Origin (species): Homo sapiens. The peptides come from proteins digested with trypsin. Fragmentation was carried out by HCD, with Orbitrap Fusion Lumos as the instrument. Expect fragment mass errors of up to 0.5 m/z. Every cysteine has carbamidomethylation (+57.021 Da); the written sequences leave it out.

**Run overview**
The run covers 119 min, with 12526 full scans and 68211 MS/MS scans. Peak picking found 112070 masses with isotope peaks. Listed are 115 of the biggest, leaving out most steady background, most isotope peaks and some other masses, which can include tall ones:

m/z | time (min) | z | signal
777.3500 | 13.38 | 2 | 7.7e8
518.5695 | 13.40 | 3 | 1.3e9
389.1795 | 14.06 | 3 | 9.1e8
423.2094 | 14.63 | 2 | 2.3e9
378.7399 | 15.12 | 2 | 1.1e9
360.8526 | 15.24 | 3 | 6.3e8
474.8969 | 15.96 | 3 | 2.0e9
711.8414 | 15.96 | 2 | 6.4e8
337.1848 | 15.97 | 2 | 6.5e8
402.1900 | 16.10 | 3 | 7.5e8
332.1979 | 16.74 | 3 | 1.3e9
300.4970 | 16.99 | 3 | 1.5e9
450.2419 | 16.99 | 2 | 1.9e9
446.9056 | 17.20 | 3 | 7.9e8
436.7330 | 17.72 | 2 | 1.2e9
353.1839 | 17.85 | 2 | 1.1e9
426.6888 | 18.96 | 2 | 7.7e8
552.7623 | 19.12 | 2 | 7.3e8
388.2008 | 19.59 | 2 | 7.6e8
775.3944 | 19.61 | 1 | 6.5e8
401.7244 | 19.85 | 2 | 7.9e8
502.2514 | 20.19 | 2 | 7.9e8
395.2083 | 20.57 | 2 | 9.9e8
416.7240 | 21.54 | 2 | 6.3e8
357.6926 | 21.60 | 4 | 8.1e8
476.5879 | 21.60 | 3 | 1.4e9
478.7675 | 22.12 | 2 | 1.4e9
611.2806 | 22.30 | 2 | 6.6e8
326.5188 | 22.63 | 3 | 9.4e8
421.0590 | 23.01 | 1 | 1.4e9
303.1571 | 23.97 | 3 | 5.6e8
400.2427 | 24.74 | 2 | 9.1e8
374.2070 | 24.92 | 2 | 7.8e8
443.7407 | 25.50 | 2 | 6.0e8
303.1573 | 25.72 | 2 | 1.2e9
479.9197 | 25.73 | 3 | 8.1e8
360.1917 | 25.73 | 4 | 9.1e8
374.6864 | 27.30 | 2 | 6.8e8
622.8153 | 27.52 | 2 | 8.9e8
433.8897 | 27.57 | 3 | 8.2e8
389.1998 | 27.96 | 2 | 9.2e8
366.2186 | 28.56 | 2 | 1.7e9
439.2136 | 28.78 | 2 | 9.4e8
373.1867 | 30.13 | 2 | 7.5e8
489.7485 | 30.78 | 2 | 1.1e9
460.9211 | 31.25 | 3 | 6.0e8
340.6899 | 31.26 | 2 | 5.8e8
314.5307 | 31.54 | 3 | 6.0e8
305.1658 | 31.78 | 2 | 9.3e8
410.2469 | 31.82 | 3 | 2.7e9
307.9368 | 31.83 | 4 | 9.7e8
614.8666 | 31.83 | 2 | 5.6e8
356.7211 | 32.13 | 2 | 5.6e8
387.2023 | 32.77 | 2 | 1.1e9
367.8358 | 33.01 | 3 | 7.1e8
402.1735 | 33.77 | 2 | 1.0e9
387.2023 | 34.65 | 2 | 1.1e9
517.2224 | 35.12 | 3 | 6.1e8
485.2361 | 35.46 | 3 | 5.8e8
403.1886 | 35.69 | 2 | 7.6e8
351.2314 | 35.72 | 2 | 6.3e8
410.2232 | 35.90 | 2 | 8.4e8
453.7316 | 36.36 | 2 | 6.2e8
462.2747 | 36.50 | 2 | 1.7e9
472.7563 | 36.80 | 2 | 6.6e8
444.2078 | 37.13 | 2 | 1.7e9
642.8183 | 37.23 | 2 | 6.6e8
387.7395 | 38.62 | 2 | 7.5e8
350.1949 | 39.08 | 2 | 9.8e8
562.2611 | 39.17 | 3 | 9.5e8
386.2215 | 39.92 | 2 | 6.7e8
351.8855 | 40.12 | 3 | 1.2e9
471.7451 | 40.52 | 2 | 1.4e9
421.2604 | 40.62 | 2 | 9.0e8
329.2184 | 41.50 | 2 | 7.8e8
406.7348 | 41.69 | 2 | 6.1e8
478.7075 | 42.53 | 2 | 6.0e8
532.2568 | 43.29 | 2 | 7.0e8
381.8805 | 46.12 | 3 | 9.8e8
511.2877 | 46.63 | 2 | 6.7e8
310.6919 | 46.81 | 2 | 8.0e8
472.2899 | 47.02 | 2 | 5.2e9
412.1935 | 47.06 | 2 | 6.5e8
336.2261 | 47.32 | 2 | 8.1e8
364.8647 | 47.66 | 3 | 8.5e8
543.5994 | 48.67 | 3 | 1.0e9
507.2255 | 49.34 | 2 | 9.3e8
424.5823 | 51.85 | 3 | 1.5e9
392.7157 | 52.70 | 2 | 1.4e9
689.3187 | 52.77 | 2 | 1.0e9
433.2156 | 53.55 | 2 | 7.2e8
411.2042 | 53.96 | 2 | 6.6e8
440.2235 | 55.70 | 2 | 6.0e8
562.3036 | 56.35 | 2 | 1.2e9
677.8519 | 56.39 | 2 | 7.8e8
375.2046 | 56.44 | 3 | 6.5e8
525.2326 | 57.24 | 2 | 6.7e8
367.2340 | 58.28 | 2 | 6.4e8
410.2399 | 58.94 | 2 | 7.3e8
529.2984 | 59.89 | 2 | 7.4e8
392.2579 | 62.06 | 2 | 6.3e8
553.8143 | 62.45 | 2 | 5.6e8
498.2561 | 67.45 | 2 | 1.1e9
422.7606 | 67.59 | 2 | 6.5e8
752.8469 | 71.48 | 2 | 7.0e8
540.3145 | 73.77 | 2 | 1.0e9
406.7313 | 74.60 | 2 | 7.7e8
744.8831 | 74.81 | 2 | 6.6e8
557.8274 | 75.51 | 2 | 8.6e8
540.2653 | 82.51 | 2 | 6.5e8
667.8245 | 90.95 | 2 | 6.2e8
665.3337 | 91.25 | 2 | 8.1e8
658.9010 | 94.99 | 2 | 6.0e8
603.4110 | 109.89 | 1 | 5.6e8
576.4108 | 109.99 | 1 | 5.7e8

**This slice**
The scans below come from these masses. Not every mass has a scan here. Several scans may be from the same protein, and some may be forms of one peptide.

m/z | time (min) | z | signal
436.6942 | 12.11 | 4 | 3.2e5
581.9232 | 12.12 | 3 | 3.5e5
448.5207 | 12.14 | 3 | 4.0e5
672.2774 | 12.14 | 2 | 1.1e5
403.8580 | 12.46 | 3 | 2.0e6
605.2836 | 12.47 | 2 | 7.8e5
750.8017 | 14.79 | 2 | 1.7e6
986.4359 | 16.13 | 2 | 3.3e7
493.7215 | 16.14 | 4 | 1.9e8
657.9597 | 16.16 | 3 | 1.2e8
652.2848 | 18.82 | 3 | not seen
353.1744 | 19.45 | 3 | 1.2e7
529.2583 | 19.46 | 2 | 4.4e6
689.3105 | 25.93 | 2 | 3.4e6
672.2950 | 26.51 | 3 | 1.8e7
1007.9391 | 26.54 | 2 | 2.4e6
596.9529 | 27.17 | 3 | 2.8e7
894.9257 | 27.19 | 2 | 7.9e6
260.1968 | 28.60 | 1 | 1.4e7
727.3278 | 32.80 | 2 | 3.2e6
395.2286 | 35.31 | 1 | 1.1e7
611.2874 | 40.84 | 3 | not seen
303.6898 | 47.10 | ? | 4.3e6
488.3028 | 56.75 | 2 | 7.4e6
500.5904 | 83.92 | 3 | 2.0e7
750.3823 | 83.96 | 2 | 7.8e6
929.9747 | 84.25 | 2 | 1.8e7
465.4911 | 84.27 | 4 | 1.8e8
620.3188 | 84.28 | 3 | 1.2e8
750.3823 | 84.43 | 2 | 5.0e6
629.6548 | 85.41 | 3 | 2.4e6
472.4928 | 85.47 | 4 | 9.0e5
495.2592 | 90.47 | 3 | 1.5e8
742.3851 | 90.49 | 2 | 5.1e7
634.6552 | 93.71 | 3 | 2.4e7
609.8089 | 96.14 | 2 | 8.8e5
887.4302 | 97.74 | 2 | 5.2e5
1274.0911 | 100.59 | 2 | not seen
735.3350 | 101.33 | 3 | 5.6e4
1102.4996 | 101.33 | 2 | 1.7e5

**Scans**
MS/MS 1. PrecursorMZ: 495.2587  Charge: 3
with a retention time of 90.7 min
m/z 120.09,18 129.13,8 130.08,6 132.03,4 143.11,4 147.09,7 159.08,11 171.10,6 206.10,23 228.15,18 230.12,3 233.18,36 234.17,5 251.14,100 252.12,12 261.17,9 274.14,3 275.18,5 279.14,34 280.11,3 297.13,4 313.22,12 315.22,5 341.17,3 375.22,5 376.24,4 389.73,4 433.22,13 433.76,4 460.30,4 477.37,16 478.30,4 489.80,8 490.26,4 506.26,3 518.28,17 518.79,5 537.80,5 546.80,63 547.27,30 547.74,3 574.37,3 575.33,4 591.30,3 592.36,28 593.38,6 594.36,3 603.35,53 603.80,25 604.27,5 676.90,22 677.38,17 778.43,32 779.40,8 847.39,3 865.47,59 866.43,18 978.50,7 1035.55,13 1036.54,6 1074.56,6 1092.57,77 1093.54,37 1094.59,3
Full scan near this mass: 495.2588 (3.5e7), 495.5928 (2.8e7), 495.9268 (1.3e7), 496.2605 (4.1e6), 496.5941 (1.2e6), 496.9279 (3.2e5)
Best candidate: MFIGGLSWDTTKK (very high)
Marked peaks: 120.09 imm F, 129.13 y1-H2O, 147.09 y1, 159.08 imm W, 251.14 a2, 261.17 b2-H2O, 275.18 y2, 279.14 b2, 389.73 y6++, 433.22 y7++, 460.30 y4-NH3, 477.37 y4, 489.80 y8++, 506.26 b5, 518.28 y9++, 537.80 y10-H2O++, 546.80 y10++, 574.37 y5-H2O, 575.33 y5-NH3, 592.36 y5, 593.38 y5 13C, 603.35 y11++, 676.90 y12++, 778.43 y6, 779.40 y6 13C, 865.47 y7, 866.43 y7 13C, 978.50 y8, 1035.55 y9, 1036.54 y9 13C, 1074.56 y10-H2O, 1092.57 y10, 1093.54 y10 13C

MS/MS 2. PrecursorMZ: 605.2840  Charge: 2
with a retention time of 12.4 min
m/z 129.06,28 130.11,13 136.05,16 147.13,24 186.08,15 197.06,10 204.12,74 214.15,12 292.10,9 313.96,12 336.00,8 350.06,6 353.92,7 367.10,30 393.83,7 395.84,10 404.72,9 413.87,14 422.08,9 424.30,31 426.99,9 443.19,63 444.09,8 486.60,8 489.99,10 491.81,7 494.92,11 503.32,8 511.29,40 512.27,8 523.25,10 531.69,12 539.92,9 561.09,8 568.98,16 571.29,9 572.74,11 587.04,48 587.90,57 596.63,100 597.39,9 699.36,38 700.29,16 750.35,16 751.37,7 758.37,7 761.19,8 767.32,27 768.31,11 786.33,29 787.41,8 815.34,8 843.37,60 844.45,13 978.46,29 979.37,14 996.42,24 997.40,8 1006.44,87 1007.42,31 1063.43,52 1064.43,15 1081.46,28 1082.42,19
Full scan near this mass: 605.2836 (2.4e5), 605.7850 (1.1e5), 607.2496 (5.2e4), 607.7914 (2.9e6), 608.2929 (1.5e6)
Best candidate: GRGGDQQSGYGK (very high)
Marked peaks: 129.06 y1-H2O, 136.05 imm Y, 147.13 y1, 186.08 a2 or y2-H2O, 197.06 b2-NH3, 204.12 y2, 214.15 b2, 367.10 y3, 393.83 b8++, 424.30 y4, 443.19 b5, 444.09 b5 13C, 511.29 y5, 512.27 y5 13C, 571.29 b6, 596.63 p-H2O++, 699.36 b7, 700.29 b7 13C, 750.35 y7-NH3, 751.37 y7-NH3 13C, 758.37 a8, 767.32 y7, 786.33 b8, 787.41 b8 13C, 815.34 a9, 843.37 b9, 844.45 b9 13C, 978.46 y10-H2O or a10, 996.42 y10, 997.40 y10 13C, 1006.44 b10, 1007.42 b10 13C, 1063.43 b11, 1064.43 b11 13C

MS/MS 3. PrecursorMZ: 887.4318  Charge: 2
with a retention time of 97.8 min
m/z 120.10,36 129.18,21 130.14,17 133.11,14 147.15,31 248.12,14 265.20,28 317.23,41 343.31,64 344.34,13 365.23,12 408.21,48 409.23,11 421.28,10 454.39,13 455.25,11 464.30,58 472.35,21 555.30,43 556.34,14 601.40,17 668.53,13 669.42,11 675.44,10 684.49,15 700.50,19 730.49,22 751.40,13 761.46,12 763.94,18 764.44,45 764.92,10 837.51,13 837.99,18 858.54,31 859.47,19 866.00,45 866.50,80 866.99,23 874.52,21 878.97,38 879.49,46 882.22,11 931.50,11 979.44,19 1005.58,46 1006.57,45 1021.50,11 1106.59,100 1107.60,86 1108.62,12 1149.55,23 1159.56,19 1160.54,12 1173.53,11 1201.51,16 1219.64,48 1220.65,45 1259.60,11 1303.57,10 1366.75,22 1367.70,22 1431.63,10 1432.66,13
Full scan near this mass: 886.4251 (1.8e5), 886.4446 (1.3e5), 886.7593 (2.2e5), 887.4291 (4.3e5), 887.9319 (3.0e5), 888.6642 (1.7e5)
Best candidate: (carb)-GFCFITFKEEEPVK (high)
Marked peaks: 120.10 imm F, 129.18 y1-H2O, 147.15 y1, 248.12 b2, 343.31 y3, 408.21 b3, 409.23 b3 13C, 454.39 y4-H2O, 472.35 y4, 555.30 b4, 556.34 b4 13C, 601.40 y5, 730.49 y6, 751.40 b6-H2O, 763.94 y12++, 837.51 y13++, 858.54 y7, 859.47 y7 13C, 1005.58 y8, 1106.59 y9, 1107.60 y9 13C, 1173.53 b9, 1219.64 y10, 1220.65 y10 13C, 1366.75 y11, 1367.70 y11 13C, 1431.63 b11

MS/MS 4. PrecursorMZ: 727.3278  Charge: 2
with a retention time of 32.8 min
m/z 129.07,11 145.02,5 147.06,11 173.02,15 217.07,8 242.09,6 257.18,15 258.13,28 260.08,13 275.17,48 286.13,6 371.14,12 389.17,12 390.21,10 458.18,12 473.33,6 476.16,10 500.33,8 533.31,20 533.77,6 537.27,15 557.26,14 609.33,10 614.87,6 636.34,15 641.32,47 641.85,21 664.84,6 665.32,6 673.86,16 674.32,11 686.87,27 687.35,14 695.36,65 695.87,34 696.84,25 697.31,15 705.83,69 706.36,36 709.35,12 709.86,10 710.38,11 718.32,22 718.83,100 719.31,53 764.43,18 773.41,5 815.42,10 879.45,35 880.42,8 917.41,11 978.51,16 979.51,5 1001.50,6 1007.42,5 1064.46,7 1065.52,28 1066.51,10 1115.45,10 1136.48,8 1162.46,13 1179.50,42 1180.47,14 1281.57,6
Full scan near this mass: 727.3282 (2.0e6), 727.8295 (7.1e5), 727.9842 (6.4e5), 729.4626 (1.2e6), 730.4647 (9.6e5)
Best candidate: (carb)-ESESVDKVM(ox)DQK (high)
Marked peaks: 145.02 a1, 147.06 y1, 173.02 b1, 242.09 b2-H2O, 257.18 y2-H2O, 258.13 y2-NH3, 260.08 b2, 275.17 y2, 371.14 b3-H2O, 389.17 b3, 390.21 y3, 458.18 b4-H2O, 476.16 b4, 533.31 y9++, 537.27 y4, 557.26 b5-H2O, 636.34 y5, 641.32 y11++, 718.32 p-H2O++, 719.31 p-NH3++, 764.43 y6, 879.45 y7, 880.42 y7 13C, 917.41 b8, 978.51 y8, 979.51 y8 13C, 1064.46 b9, 1065.52 y9, 1066.51 y9 13C, 1162.46 b10-NH3, 1179.50 b10, 1180.47 b10 13C, 1281.57 y11

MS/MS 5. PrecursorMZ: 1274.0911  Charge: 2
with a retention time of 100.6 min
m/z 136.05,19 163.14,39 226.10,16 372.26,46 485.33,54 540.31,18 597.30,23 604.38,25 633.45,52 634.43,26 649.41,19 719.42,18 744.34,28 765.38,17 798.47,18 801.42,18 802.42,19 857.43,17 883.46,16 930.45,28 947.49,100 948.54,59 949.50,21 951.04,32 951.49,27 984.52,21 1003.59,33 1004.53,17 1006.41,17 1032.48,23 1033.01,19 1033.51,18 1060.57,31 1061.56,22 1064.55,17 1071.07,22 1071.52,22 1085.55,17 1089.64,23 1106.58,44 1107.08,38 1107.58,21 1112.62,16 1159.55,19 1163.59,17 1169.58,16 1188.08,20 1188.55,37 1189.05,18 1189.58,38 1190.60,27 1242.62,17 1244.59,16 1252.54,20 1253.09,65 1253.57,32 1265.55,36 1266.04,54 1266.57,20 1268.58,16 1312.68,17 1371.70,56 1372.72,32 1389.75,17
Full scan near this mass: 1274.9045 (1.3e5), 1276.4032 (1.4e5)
Best candidate: (carb)-EYFGGFGEVESIELPMDNKTNK (high)
Marked peaks: 136.05 imm Y, 540.31 b4, 597.30 b5, 604.38 y5, 719.42 y6, 744.34 b6, 801.42 b7, 930.45 b8 or y8-NH3, 947.49 y8, 948.54 y8 13C, 1033.01 y19++, 1060.57 y9, 1061.56 y9 13C, 1106.58 y20++, 1188.55 y21++, 1189.58 y10, 1190.60 y10 13C, 1265.55 p-H2O++, 1389.75 y12

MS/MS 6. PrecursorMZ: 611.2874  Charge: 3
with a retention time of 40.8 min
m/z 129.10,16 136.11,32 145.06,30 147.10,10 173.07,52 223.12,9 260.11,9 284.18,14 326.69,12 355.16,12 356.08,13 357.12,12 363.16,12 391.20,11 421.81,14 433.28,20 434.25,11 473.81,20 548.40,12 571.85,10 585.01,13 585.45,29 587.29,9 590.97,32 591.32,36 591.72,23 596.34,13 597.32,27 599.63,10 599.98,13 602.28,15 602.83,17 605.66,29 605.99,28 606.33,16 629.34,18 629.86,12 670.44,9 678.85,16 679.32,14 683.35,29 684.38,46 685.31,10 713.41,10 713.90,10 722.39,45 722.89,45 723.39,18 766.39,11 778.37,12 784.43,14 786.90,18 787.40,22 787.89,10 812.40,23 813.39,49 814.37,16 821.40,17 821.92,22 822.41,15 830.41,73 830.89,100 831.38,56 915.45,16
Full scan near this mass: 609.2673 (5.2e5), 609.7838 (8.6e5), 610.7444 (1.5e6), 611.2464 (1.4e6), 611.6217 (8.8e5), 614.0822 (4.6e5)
Compared with scan 4, the neutral mass is about 378.20 Da heavier. Shared peaks include scan 4's b1, b2 and y1. Moved by the same mass, divided by the ion's charge: scan 4's y4 to 915.45 (y7 here), y9++ to 722.39 (y12++ here), y11++ to 830.89 (y14++ here).
Best candidate: (carb)-ESESVDKVMDQKEHK (high)
Marked peaks: 129.10 y1-H2O, 145.06 a1, 147.10 y1, 173.07 b1, 260.11 b2, 284.18 y2, 571.85 y9++, 629.34 y10++, 678.85 y11++, 722.39 y12++, 784.43 y6, 786.90 y13++, 830.89 y14++, 915.45 y7

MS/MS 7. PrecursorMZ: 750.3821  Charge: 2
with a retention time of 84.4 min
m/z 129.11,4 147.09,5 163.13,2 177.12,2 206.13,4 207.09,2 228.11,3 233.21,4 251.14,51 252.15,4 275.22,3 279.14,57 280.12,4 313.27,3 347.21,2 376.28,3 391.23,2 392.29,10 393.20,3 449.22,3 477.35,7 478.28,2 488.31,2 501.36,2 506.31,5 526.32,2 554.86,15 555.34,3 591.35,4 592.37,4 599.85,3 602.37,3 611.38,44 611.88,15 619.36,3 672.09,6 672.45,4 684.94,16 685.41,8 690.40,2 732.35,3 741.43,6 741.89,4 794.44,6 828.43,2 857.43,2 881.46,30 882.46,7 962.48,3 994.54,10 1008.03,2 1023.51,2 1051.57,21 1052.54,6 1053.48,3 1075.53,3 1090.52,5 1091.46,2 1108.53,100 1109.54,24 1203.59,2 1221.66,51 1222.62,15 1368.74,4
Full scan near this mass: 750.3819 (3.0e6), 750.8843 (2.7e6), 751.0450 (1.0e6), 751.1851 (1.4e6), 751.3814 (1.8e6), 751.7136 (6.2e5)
Relative to scan 1, this peptide measures about 16.00 Da heavier. The peaks in common include that scan's b2, b5, y1, y2, y4 and y5. Moved by the same mass, divided by the ion's charge: scan 1's y6 to 794.44, y7 to 881.46, y8 to 994.54, y9 to 1051.57, y9++ to 526.32.
Best candidate: MFIGGLSW(ox)DTTKK (high)
Marked peaks: 129.11 y1-H2O, 147.09 y1, 251.14 a2, 275.22 y2, 279.14 b2, 376.28 y3, 392.29 b3, 393.20 b3 13C, 449.22 b4, 477.35 y4, 488.31 b5-H2O, 506.31 b5, 526.32 y9++, 554.86 y10++, 591.35 a6, 592.37 y5, 611.38 y11++, 619.36 b6, 684.94 y12++, 741.43 p-H2O++, 794.44 y6, 881.46 y7, 882.46 y7 13C, 994.54 y8, 1023.51 b9, 1051.57 y9, 1052.54 y9 13C, 1090.52 y10-H2O, 1108.53 y10, 1109.54 y10 13C, 1203.59 y11-H2O, 1221.66 y11, 1222.62 y11 13C, 1368.74 y12

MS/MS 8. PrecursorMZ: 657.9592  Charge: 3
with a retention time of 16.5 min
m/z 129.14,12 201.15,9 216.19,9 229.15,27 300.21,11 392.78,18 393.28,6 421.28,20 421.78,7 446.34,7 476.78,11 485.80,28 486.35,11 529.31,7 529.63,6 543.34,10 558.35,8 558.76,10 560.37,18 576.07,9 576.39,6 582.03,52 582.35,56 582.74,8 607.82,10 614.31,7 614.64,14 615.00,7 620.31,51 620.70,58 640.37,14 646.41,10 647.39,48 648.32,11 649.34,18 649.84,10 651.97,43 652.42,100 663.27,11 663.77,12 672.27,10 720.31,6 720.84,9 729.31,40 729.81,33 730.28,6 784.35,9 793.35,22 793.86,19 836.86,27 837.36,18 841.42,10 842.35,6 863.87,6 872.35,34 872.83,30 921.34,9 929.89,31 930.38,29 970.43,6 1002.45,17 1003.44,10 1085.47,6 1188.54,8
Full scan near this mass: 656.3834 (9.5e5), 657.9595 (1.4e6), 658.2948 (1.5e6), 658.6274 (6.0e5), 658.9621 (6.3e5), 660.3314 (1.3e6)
Best candidate: IDASKNEEDEGHSNSSPR (very high)
Marked peaks: 201.15 a2, 229.15 b2, 300.21 b3, 392.78 y7++, 421.28 y8++, 446.34 y4, 476.78 y9-H2O++, 485.80 y9++, 529.31 y14+++, 543.34 y10++ or y5-NH3, 560.37 y5, 582.35 y16+++, 607.82 y11++, 620.70 y17+++, 647.39 y6, 648.32 y6 13C, 652.42 p-H2O+++, 663.27 b12++ or y12-H2O++, 672.27 y12++, 720.31 y13-H2O++, 729.31 y13++, 784.35 y7, 793.35 y14++, 836.86 y15++, 841.42 y8, 842.35 y8 13C, 872.35 y16++, 929.89 y17++, 970.43 y9, 1002.45 b9, 1003.44 b9 13C, 1085.47 y10, 1188.54 b11

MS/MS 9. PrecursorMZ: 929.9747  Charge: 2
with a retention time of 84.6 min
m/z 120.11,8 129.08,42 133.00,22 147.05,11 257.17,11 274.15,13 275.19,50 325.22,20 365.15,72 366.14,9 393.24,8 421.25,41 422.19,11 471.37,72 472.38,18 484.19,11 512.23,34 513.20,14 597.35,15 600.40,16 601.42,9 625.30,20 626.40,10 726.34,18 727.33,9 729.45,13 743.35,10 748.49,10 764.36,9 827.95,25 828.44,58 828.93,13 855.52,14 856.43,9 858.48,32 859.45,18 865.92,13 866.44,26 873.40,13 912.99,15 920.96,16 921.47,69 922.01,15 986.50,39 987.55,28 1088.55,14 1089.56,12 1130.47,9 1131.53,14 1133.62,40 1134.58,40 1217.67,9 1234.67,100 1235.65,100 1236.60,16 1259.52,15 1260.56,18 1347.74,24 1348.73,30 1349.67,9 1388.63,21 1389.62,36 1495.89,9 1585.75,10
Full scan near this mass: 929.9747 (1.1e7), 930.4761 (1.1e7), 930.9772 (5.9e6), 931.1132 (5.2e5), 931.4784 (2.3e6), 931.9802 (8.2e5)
Best candidate: GFCFITFKEEEPVKK (very high)
Marked peaks: 120.11 imm F, 129.08 y1-H2O, 147.05 y1, 257.17 y2-H2O, 275.19 y2, 365.15 b3, 366.14 b3 13C, 471.37 y4, 472.38 y4 13C, 484.19 a4, 512.23 b4, 513.20 b4 13C, 597.35 a5, 600.40 y5, 601.42 y5 13C, 625.30 b5, 626.40 b5 13C, 726.34 b6, 727.33 b6 13C, 729.45 y6, 743.35 b12++, 827.95 y13++, 858.48 y7, 859.45 y7 13C, 873.40 b7, 921.47 p-H2O++, 986.50 y8, 987.55 y8 13C, 1130.47 b9, 1133.62 y9, 1217.67 y10-NH3, 1234.67 y10, 1259.52 b10, 1347.74 y11, 1388.63 b11

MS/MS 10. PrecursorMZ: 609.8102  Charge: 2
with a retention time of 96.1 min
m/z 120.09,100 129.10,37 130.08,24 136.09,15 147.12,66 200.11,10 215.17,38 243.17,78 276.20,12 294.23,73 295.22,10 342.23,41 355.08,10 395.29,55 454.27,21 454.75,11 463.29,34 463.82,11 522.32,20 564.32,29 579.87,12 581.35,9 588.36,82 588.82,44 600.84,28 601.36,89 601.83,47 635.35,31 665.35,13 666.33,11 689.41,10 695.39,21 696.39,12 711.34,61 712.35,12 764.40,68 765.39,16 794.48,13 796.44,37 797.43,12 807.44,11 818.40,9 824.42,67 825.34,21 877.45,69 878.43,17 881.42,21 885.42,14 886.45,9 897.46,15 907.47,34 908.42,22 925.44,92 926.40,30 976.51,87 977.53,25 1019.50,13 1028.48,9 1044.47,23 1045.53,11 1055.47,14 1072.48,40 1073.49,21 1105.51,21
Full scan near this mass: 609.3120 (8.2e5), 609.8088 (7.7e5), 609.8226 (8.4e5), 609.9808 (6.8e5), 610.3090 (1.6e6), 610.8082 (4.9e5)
Best candidate: (carb)-RGFCFITFK (very low)
Marked peaks: 120.09 imm F, 129.10 y1-H2O, 147.12 y1, 200.11 b1, 276.20 y2-H2O, 294.23 y2, 395.29 y3, 463.29 b7++, 564.32 b4, 600.84 p-H2O++, 711.34 b5, 712.35 b5 13C, 807.44 b6-NH3, 824.42 b6, 825.34 b6 13C, 897.46 a7, 907.47 b7-H2O, 925.44 b7, 926.40 b7 13C, 1019.50 y8, 1055.47 b8-NH3, 1072.48 b8, 1073.49 b8 13C

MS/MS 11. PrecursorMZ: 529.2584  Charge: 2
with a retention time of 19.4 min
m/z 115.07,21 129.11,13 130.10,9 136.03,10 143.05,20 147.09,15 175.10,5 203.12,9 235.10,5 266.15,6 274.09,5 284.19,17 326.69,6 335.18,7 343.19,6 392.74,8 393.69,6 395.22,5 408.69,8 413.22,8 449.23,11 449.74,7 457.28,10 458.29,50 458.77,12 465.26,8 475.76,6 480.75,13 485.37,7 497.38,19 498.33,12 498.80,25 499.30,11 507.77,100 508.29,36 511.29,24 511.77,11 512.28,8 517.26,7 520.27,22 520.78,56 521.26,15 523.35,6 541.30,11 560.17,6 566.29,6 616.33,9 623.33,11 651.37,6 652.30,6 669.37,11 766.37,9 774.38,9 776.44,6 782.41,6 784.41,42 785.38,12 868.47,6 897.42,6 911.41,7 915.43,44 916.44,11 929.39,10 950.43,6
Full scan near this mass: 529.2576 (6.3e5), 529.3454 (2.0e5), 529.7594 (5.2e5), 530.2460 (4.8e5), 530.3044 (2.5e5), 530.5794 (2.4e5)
Compared with scan 6, this peptide measures about 774.34 Da lighter. Shared peaks include that scan's y1, y2, y6 and y7. Moved by the same mass, divided by the ion's charge: that scan's y12++ to 335.18 (y5++ here).
Best candidate: (carb)-VMDQKEHK (high)
Marked peaks: 115.07 a1, 129.11 y1-H2O, 143.05 b1, 147.09 y1, 266.15 y2-H2O, 274.09 b2, 284.19 y2, 335.18 y5++, 392.74 y6++, 395.22 y3-H2O, 413.22 y3, 458.29 y7++, 517.26 b4, 520.27 p-H2O++, 523.35 y4-H2O, 541.30 y4, 651.37 y5-H2O, 652.30 y5-NH3, 669.37 y5, 766.37 y6-H2O, 774.38 b6, 784.41 y6, 785.38 y6 13C, 897.42 y7-H2O, 911.41 b7, 915.43 y7, 916.44 y7 13C

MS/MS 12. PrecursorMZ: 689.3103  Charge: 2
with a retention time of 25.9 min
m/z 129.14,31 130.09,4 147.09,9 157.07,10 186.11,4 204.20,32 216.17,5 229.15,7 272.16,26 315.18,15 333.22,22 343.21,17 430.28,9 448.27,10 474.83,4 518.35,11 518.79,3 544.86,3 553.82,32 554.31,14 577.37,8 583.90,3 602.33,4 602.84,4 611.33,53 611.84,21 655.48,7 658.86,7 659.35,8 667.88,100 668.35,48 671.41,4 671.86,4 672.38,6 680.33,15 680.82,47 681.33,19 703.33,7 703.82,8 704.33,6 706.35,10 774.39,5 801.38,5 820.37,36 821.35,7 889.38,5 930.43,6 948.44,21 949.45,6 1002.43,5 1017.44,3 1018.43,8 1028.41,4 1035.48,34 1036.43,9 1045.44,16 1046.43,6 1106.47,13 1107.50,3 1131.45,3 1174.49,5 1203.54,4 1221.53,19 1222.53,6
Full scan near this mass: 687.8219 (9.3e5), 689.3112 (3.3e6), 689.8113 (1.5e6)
Best candidate: (carb)-IDASKNEEDEGK (high)
Marked peaks: 129.14 a1, 147.09 y1, 157.07 b1, 186.11 y2-H2O, 204.20 y2, 272.16 b2, 315.18 a3 or y3-H2O, 333.22 y3, 343.21 b3, 430.28 b4, 448.27 y4, 474.83 y8++, 518.35 y9++, 553.82 y10++, 577.37 y5, 602.33 y11-H2O++, 611.33 y11++, 655.48 b6-NH3, 672.38 b6, 680.33 p-H2O++, 706.35 y6, 801.38 b7, 820.37 y7, 821.35 y7 13C, 948.44 y8, 949.45 y8 13C, 1018.43 y9-NH3, 1028.41 b9-NH3, 1035.48 y9, 1036.43 y9 13C, 1045.44 b9, 1046.43 b9 13C, 1106.47 y10, 1107.50 y10 13C, 1174.49 b10, 1221.53 y11, 1222.53 y11 13C

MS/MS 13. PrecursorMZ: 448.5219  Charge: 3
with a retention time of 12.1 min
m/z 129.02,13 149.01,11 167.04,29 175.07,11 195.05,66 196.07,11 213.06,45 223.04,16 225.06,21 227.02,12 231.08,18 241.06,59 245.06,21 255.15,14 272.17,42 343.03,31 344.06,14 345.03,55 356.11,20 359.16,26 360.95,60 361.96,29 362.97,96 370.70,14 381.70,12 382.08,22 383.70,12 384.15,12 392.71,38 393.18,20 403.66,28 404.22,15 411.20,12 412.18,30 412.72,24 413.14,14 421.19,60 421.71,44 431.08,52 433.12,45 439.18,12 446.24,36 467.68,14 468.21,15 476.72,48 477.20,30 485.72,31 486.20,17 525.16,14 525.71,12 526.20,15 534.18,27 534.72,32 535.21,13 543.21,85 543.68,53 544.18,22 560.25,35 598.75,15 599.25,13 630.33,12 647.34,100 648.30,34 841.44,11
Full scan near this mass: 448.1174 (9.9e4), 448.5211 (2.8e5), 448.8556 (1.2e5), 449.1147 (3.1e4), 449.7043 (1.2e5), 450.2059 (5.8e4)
Compared with scan 8, this peptide measures about 628.31 Da lighter. The peaks in common include that scan's y4, y5, y6, y8, y8++ and y9++.
Best candidate: EEDEGHSNSSPR (very high)
Marked peaks: 175.07 y1, 231.08 a2, 241.06 b2-H2O, 255.15 y2-NH3, 272.17 y2, 356.11 b3-H2O, 359.16 y3, 383.70 b7-H2O++ or y7-H2O++, 392.71 y7++ or b7++, 421.19 y8++, 446.24 y4, 485.72 y9++, 543.21 y10++, 560.25 y5, 630.33 y6-NH3, 647.34 y6, 648.30 y6 13C, 841.44 y8

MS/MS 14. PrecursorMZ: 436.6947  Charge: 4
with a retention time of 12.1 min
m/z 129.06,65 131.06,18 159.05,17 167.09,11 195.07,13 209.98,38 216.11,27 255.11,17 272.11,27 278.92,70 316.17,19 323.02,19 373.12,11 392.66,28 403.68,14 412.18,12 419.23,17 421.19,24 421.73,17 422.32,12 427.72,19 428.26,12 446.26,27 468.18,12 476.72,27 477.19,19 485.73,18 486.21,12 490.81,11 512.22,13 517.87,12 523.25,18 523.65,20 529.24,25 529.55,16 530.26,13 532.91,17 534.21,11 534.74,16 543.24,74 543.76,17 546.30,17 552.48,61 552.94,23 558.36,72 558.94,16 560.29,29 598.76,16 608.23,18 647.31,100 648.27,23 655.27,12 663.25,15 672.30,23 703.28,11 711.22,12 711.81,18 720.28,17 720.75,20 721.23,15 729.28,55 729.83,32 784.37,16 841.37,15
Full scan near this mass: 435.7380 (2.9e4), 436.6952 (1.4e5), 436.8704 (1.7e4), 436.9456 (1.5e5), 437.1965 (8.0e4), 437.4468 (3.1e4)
Compared with scan 8, the neutral mass is about 228.11 Da lighter. The peaks in common include that scan's y5, y6, y7, y8, y8++, y9++, y12++ and y13++.
Best candidate: ASKNEEDEGHSNSSPR (very high)
Marked peaks: 131.06 a2, 159.05 b2, 272.11 y2, 421.19 y8++, 446.26 y4, 485.73 y9++, 512.22 b5-H2O, 543.24 y10++, 558.36 y15+++, 560.29 y5, 647.31 y6, 648.27 y6 13C, 672.30 y12++, 729.28 y13++, 784.37 y7, 841.37 y8

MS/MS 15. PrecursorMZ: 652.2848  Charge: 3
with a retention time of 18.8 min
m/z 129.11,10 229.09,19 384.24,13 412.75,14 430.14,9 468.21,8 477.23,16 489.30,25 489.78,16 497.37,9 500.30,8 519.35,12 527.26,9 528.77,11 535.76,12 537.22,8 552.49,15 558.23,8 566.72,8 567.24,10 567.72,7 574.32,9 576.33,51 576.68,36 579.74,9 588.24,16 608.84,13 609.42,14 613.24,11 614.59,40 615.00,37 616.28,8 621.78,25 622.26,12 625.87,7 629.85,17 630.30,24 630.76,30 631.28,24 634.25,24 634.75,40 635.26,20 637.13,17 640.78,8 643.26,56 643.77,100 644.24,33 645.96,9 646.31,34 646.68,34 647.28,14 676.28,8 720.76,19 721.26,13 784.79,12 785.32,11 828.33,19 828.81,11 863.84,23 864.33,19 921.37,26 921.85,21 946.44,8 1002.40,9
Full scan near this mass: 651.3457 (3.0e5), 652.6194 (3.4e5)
Relative to scan 8, this peptide measures about 17.02 Da lighter. Shared peaks include that scan's b2 and b9. Moved by the same mass, divided by the ion's charge: that scan's y6 to 630.30, y7++ to 384.24, y8++ to 412.75, y9++ to 477.23, y13++ to 720.76.
Best candidate: IDASKNEEDEGHSN(-nh3)SSPR (moderate)
Marked peaks: 229.09 b2, 384.24 y7++, 412.75 y8++, 468.21 y9-H2O++, 477.23 y9++, 497.37 b5-H2O, 566.72 b10++, 576.33 y16+++, 613.24 y6-NH3, 614.59 y17+++, 630.30 y6, 646.68 p-H2O+++, 720.76 y13++, 784.79 y14++, 828.33 y15++, 863.84 y16++, 921.37 y17++, 1002.40 b9

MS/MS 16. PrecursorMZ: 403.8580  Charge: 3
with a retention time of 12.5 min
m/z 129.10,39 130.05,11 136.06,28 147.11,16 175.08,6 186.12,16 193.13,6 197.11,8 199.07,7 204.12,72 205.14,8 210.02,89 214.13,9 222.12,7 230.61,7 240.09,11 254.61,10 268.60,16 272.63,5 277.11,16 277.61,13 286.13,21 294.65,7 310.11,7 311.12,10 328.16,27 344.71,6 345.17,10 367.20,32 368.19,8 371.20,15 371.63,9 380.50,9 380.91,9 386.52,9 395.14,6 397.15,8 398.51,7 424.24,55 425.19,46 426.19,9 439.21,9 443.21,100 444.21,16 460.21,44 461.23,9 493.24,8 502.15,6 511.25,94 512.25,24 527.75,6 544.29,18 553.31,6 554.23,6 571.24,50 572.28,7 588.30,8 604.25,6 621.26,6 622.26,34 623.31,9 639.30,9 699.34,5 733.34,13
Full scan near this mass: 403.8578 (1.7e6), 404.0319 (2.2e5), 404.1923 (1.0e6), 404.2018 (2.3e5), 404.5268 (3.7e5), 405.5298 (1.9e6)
The same neutral mass as scan 2, at another charge and at about the same time. Shared peaks include that scan's b5, b6, b7, y1, y2, y3, y4 and y5.
Best candidate: GRGGDQQSGYGK (very high)
Marked peaks: 129.10 y1-H2O, 136.06 imm Y, 147.11 y1, 186.12 a2 or y2-H2O, 197.11 b2-NH3, 204.12 y2, 214.13 b2, 222.12 b5++, 277.11 b6-H2O++, 286.13 b6++, 310.11 b4-H2O, 311.12 b4-NH3 or y6-H2O++, 328.16 b4, 367.20 y3, 368.19 y3 13C, 424.24 y4, 443.21 b5, 444.21 b5 13C, 493.24 y5-H2O, 511.25 y5, 512.25 y5 13C, 553.31 b6-H2O, 554.23 b6-NH3, 571.24 b6, 572.28 b6 13C, 621.26 y6-H2O, 639.30 y6, 699.34 b7

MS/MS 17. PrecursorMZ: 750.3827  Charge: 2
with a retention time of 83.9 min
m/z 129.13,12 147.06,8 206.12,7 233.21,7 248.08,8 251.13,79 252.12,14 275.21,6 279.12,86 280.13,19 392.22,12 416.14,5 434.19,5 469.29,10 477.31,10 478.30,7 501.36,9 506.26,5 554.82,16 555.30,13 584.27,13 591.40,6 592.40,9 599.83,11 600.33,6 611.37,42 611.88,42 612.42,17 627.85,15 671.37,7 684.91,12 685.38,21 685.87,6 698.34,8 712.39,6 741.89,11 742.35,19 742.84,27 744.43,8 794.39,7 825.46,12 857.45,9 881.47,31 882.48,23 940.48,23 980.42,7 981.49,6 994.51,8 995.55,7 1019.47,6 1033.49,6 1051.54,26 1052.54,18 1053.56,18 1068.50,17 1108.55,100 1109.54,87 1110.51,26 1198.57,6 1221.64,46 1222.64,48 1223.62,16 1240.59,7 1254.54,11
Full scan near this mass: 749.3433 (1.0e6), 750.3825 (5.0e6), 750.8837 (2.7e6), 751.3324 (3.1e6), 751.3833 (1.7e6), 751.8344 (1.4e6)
The same precursor as scan 7. The peaks in common include that scan's y7, y8, y9, y10, y10++, y11, y11++ and y12++.
Best candidate: MFIGGLSW(ox)DTTKK (high)
Marked peaks: 129.13 y1-H2O, 147.06 y1, 251.13 a2, 275.21 y2, 279.12 b2, 392.22 b3, 477.31 y4, 506.26 b5, 554.82 y10++, 591.40 a6, 592.40 y5, 611.37 y11++, 684.91 y12++, 742.35 p-NH3++, 794.39 y6, 881.47 y7, 994.51 y8, 1033.49 y9-H2O, 1051.54 y9, 1052.54 y9 13C, 1108.55 y10, 1109.54 y10 13C, 1221.64 y11

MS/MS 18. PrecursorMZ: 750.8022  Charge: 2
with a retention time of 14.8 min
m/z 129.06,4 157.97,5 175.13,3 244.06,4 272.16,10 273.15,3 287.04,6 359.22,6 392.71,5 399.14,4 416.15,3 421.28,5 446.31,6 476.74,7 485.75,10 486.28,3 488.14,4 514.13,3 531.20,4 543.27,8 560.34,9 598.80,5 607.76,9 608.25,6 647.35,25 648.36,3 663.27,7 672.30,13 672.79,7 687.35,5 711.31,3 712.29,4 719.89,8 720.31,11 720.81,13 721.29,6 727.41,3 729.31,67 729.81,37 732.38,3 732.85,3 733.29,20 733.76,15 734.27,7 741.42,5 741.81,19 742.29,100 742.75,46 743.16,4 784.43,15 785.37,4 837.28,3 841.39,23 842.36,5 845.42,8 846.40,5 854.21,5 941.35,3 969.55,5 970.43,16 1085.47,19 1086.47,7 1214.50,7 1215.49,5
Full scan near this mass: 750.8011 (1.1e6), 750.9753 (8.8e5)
Compared with scan 13, the neutral mass is about 157.05 Da heavier. Shared peaks include that scan's y2, y3, y4, y5, y6, y8, y8++ and y9++.
Best candidate: (carb)-NEEDEGHSNSSPR (high)
Marked peaks: 157.97 b1, 175.13 y1, 272.16 y2, 287.04 b2, 359.22 y3, 392.71 y7++, 399.14 b3-NH3, 416.15 b3, 421.28 y8++, 446.31 y4, 485.75 y9++, 514.13 b4-NH3, 531.20 b4, 543.27 y5-NH3 or y10++, 560.34 y5, 607.76 y11++, 647.35 y6, 648.36 y6 13C, 672.30 y12++, 742.29 p-H2O++, 742.75 p-NH3++, 784.43 y7, 785.37 y7 13C, 837.28 b7-NH3, 841.39 y8, 842.36 y8 13C, 854.21 b7, 941.35 b8, 970.43 y9, 1085.47 y10, 1086.47 y10 13C, 1214.50 y11, 1215.49 y11 13C

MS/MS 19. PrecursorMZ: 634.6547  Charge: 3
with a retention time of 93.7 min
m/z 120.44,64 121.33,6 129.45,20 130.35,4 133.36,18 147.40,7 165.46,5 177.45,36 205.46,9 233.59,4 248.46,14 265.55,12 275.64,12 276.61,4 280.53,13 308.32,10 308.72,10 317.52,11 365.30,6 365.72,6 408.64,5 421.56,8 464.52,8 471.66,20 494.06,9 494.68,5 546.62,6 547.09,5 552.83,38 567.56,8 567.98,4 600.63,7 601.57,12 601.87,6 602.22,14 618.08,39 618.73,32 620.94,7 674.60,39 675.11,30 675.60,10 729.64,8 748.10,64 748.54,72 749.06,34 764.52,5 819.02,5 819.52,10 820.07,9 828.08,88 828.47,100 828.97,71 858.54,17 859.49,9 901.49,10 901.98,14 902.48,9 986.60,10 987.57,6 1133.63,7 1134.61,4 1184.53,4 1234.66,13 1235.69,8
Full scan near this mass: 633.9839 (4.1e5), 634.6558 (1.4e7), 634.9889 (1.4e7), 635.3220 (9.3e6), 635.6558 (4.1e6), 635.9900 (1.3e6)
Relative to scan 9, this peptide measures about 43.01 Da heavier. Recurring here: scan 9's y1, y2, y4, y5, y6, y7, y8 and y13++.
Best candidate: (carb)-GFCFITFKEEEPVKK (moderate)
Marked peaks: 120.44 imm F, 129.45 y1-H2O, 147.40 y1, 248.46 b2, 275.64 y2, 471.66 y4, 494.06 y8++, 567.56 y9++, 600.63 y5, 618.08 y10++, 674.60 y11++, 729.64 y6, 748.10 y12++, 828.08 y13++, 858.54 y7, 859.49 y7 13C, 901.49 y14++, 986.60 y8, 987.57 y8 13C

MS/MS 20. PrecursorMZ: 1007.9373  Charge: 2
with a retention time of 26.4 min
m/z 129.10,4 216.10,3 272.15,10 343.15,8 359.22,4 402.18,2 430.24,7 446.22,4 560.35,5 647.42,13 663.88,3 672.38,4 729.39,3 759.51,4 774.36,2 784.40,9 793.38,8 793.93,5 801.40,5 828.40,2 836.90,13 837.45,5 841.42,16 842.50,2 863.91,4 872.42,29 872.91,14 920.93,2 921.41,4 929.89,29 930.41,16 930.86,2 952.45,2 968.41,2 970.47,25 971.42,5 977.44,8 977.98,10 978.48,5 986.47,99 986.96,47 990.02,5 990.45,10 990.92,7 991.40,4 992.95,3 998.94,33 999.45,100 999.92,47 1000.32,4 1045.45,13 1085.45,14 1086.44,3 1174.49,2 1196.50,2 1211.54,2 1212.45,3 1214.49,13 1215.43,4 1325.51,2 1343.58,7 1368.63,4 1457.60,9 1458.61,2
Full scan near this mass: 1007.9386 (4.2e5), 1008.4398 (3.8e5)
Against scan 8, this peptide measures about 43.00 Da heavier. Shared peaks include that scan's y6, y8, y9, y10, y13++, y14++, y15++ and y17++. Moved by the same mass: scan 8's b3 to 343.15, b9 to 1045.45.
Best candidate: (carb)-IDASKNEEDEGHSNSSPR (high)
Marked peaks: 129.10 a1, 272.15 b2 or y2, 343.15 b3, 359.22 y3, 402.18 a4, 430.24 b4, 446.22 y4, 560.35 y5, 647.42 y6, 672.38 b6, 729.39 y13++, 784.40 y7 or b7-NH3, 793.38 y14++, 801.40 b7, 836.90 y15++, 841.42 y8, 842.50 y8 13C, 872.42 y16++ or b16++, 929.89 y17++, 930.41 b8, 952.45 y9-H2O, 970.47 y9, 971.42 y9 13C, 998.94 p-H2O++, 999.92 p-NH3++, 1045.45 b9, 1085.45 y10, 1086.44 y10 13C, 1174.49 b10, 1196.50 y11-H2O, 1214.49 y11, 1215.43 y11 13C, 1325.51 y12-H2O, 1343.58 y12, 1368.63 b12, 1457.60 y13, 1458.61 y13 13C

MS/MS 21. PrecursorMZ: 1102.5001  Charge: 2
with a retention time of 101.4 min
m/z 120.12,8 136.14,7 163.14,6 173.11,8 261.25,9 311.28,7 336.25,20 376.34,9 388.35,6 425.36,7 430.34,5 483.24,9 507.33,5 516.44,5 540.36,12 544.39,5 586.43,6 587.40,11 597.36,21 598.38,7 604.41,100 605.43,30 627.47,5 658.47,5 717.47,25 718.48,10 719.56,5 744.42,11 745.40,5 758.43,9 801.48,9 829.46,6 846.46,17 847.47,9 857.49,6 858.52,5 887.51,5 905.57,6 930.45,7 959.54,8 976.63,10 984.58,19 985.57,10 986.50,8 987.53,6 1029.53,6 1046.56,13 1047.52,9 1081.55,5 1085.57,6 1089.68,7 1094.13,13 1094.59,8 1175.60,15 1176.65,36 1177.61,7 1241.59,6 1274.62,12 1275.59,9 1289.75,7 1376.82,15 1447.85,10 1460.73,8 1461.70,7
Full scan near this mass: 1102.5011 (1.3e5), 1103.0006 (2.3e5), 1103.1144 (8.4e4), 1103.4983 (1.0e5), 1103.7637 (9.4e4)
Compared with scan 5, the neutral mass is about 343.18 Da lighter. The peaks in common include scan 5's b4, b5, b6 and b7. Moved by the same mass: that scan's y5 to 261.25 (y2 here), y6 to 376.34 (y3 here), y8 to 604.41 (y5 here), y9 to 717.47 (y6 here), y10 to 846.46 (y7 here).
Best candidate: (carb)-EYFGGFGEVESIELPMDNK (high)
Marked peaks: 120.12 imm F, 136.14 imm Y, 173.11 b1, 261.25 y2, 336.25 b2, 376.34 y3, 483.24 b3, 507.33 y4, 540.36 b4, 586.43 y5-H2O, 587.40 y5-NH3, 597.36 b5, 598.38 b5 13C, 604.41 y5, 605.43 y5 13C, 717.47 y6, 718.48 y6 13C, 744.42 b6, 745.40 b6 13C, 801.48 b7, 829.46 y7-NH3, 846.46 y7, 847.47 y7 13C, 930.45 b8, 959.54 y8, 1029.53 b9, 1046.56 y9, 1047.52 y9 13C, 1175.60 y10, 1274.62 y11, 1275.59 y11 13C, 1460.73 y13, 1461.70 y13 13C

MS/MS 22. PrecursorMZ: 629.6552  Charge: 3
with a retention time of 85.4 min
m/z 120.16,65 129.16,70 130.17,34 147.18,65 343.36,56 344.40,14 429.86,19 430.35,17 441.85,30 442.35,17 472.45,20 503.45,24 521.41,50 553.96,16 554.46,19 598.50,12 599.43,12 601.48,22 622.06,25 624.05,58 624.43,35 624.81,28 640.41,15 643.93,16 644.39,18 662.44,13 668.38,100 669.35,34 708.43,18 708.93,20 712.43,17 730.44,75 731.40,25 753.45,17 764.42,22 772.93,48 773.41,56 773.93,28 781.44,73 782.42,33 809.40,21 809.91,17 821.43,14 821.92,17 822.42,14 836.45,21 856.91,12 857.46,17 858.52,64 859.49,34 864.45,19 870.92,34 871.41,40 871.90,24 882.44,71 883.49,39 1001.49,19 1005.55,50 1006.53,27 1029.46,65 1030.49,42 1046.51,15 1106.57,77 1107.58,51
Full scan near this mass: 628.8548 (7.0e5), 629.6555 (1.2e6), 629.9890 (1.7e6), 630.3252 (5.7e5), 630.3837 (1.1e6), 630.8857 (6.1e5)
Relative to scan 3, the neutral mass is about 113.09 Da heavier. Recurring here: that scan's y1, y3, y4, y5, y6, y7, y8 and y9. Moved by the same mass: scan 3's b3 to 521.41 (b4 here), b4 to 668.38 (b5 here).
Best candidate: RGFCFITFKEEEPVK (very high)
Marked peaks: 120.16 imm F, 129.16 a1 or y1-H2O, 147.18 y1, 343.36 y3, 429.86 y7++ or b10+++, 441.85 b7++, 472.45 y4, 503.45 y8++, 521.41 b4, 553.96 y9++, 601.48 y5, 624.05 p-H2O+++, 640.41 a5, 643.93 b10++, 668.38 b5, 669.35 b5 13C, 708.43 b11++, 712.43 y6-H2O, 730.44 y6, 731.40 y6 13C, 753.45 a6, 772.93 b12++, 781.44 b6, 782.42 b6 13C, 821.43 b13++, 858.52 y7, 859.49 y7 13C, 864.45 b7-H2O, 871.41 b14++, 882.44 b7, 883.49 b7 13C, 1005.55 y8, 1006.53 y8 13C, 1029.46 b8, 1030.49 b8 13C, 1106.57 y9, 1107.58 y9 13C

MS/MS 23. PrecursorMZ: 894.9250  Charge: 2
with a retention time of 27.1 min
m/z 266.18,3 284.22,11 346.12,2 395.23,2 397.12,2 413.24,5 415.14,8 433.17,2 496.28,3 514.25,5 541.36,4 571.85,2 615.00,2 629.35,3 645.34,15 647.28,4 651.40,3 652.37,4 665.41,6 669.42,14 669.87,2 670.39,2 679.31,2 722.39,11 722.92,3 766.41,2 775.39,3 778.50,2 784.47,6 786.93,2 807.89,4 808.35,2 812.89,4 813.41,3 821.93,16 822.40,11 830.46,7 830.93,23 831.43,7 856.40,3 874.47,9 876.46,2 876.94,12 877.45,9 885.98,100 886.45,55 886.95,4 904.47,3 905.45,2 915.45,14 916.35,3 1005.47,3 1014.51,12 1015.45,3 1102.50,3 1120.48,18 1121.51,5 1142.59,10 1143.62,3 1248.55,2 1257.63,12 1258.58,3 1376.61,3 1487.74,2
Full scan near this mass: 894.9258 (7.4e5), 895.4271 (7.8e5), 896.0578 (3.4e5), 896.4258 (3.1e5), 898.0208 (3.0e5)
Against scan 6, this peptide measures about 43.00 Da lighter. Recurring here: scan 6's y2, y6, y7, y9++, y12++, y13++ and y14++.
Best candidate: ESESVDKVMDQKEHK (very high)
Marked peaks: 266.18 y2-H2O, 284.22 y2, 346.12 b3, 395.23 y3-H2O, 413.24 y3, 415.14 b4-H2O, 433.17 b4, 514.25 b5-H2O, 541.36 y4, 571.85 y9++, 647.28 b6, 651.40 y5-H2O, 652.37 y5-NH3, 669.42 y5, 669.87 y11-H2O++, 722.39 y12++, 766.41 y6-H2O, 775.39 b7, 784.47 y6, 786.93 y13++, 830.46 y14++, 856.40 b8-H2O, 874.47 b8, 885.98 p-H2O++, 915.45 y7, 916.35 y7 13C, 1005.47 b9, 1014.51 y8, 1015.45 y8 13C, 1102.50 b10-H2O, 1120.48 b10, 1121.51 b10 13C, 1142.59 y9, 1143.62 y9 13C, 1248.55 b11, 1257.63 y10, 1258.58 y10 13C, 1376.61 b12, 1487.74 b13-H2O

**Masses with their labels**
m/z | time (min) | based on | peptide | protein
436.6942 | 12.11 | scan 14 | ASKNEEDEGHSNSSPR | HNRNPD
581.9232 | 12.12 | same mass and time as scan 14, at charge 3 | ASKNEEDEGHSNSSPR | HNRNPD
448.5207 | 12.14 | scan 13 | EEDEGHSNSSPR | HNRNPD
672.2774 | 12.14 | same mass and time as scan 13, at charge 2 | EEDEGHSNSSPR | HNRNPD
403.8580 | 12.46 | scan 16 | GRGGDQQSGYGK | a variant or close relative of HNRNPD
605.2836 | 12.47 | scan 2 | GRGGDQQSGYGK | a variant or close relative of HNRNPD
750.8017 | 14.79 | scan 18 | (carb)-NEEDEGHSNSSPR | HNRNPD
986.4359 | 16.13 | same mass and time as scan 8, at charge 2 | IDASKNEEDEGHSNSSPR | HNRNPD
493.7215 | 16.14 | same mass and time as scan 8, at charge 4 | IDASKNEEDEGHSNSSPR | HNRNPD
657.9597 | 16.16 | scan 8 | IDASKNEEDEGHSNSSPR | HNRNPD
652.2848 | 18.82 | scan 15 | IDASKNEEDEGHSN(-nh3)SSPR (uncertain) | HNRNPD, if the peptide is right
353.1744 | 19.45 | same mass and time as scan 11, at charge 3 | (carb)-VMDQKEHK | HNRNPD
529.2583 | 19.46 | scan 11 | (carb)-VMDQKEHK | HNRNPD
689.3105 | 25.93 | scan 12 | (carb)-IDASKNEEDEGK | a variant or close relative of HNRNPD
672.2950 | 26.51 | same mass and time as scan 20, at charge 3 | (carb)-IDASKNEEDEGHSNSSPR | HNRNPD
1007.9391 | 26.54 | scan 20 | (carb)-IDASKNEEDEGHSNSSPR | HNRNPD
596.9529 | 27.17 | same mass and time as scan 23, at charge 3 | ESESVDKVMDQKEHK | HNRNPD
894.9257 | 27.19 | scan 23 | ESESVDKVMDQKEHK | HNRNPD
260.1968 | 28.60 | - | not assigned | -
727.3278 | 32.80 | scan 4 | (carb)-ESESVDKVM(ox)DQK | HNRNPD
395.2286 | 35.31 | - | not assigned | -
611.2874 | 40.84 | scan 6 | (carb)-ESESVDKVMDQKEHK | HNRNPD
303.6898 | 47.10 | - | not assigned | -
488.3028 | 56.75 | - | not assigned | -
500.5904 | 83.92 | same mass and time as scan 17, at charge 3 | MFIGGLSW(ox)DTTKK | HNRNPD
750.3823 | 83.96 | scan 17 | MFIGGLSW(ox)DTTKK | HNRNPD
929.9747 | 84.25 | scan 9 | GFCFITFKEEEPVKK | HNRNPD
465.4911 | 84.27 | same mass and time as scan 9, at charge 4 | GFCFITFKEEEPVKK | HNRNPD
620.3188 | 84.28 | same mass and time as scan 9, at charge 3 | GFCFITFKEEEPVKK | HNRNPD
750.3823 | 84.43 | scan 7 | MFIGGLSW(ox)DTTKK | HNRNPD
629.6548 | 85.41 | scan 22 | RGFCFITFKEEEPVK | HNRNPD
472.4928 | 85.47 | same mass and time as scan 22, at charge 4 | RGFCFITFKEEEPVK | HNRNPD
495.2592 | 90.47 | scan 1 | MFIGGLSWDTTKK | HNRNPD
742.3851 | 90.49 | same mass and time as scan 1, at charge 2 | MFIGGLSWDTTKK | HNRNPD
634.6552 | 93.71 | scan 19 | (carb)-GFCFITFKEEEPVKK (uncertain) | HNRNPD, if the peptide is right
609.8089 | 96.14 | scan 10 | (carb)-RGFCFITFK (only a guess) | HNRNPD, if the peptide is right
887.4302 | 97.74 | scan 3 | (carb)-GFCFITFKEEEPVK | HNRNPD
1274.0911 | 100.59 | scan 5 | (carb)-EYFGGFGEVESIELPMDNKTNK | HNRNPD
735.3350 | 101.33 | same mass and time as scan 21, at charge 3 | (carb)-EYFGGFGEVESIELPMDNK | HNRNPD
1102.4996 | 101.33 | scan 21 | (carb)-EYFGGFGEVESIELPMDNK | HNRNPD

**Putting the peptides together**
- Scans 1, 2, 3, 4, 5, 6, 7, 8, 9, 11, 12, 13, 14, 16, 17, 18, 20, 21, 22 and 23: 15 peptides of Heterogeneous nuclear ribonucleoprotein D0 (HNRNPD, Q14103) or of its close relatives. Scans 10, 15 and 19 may belong here too.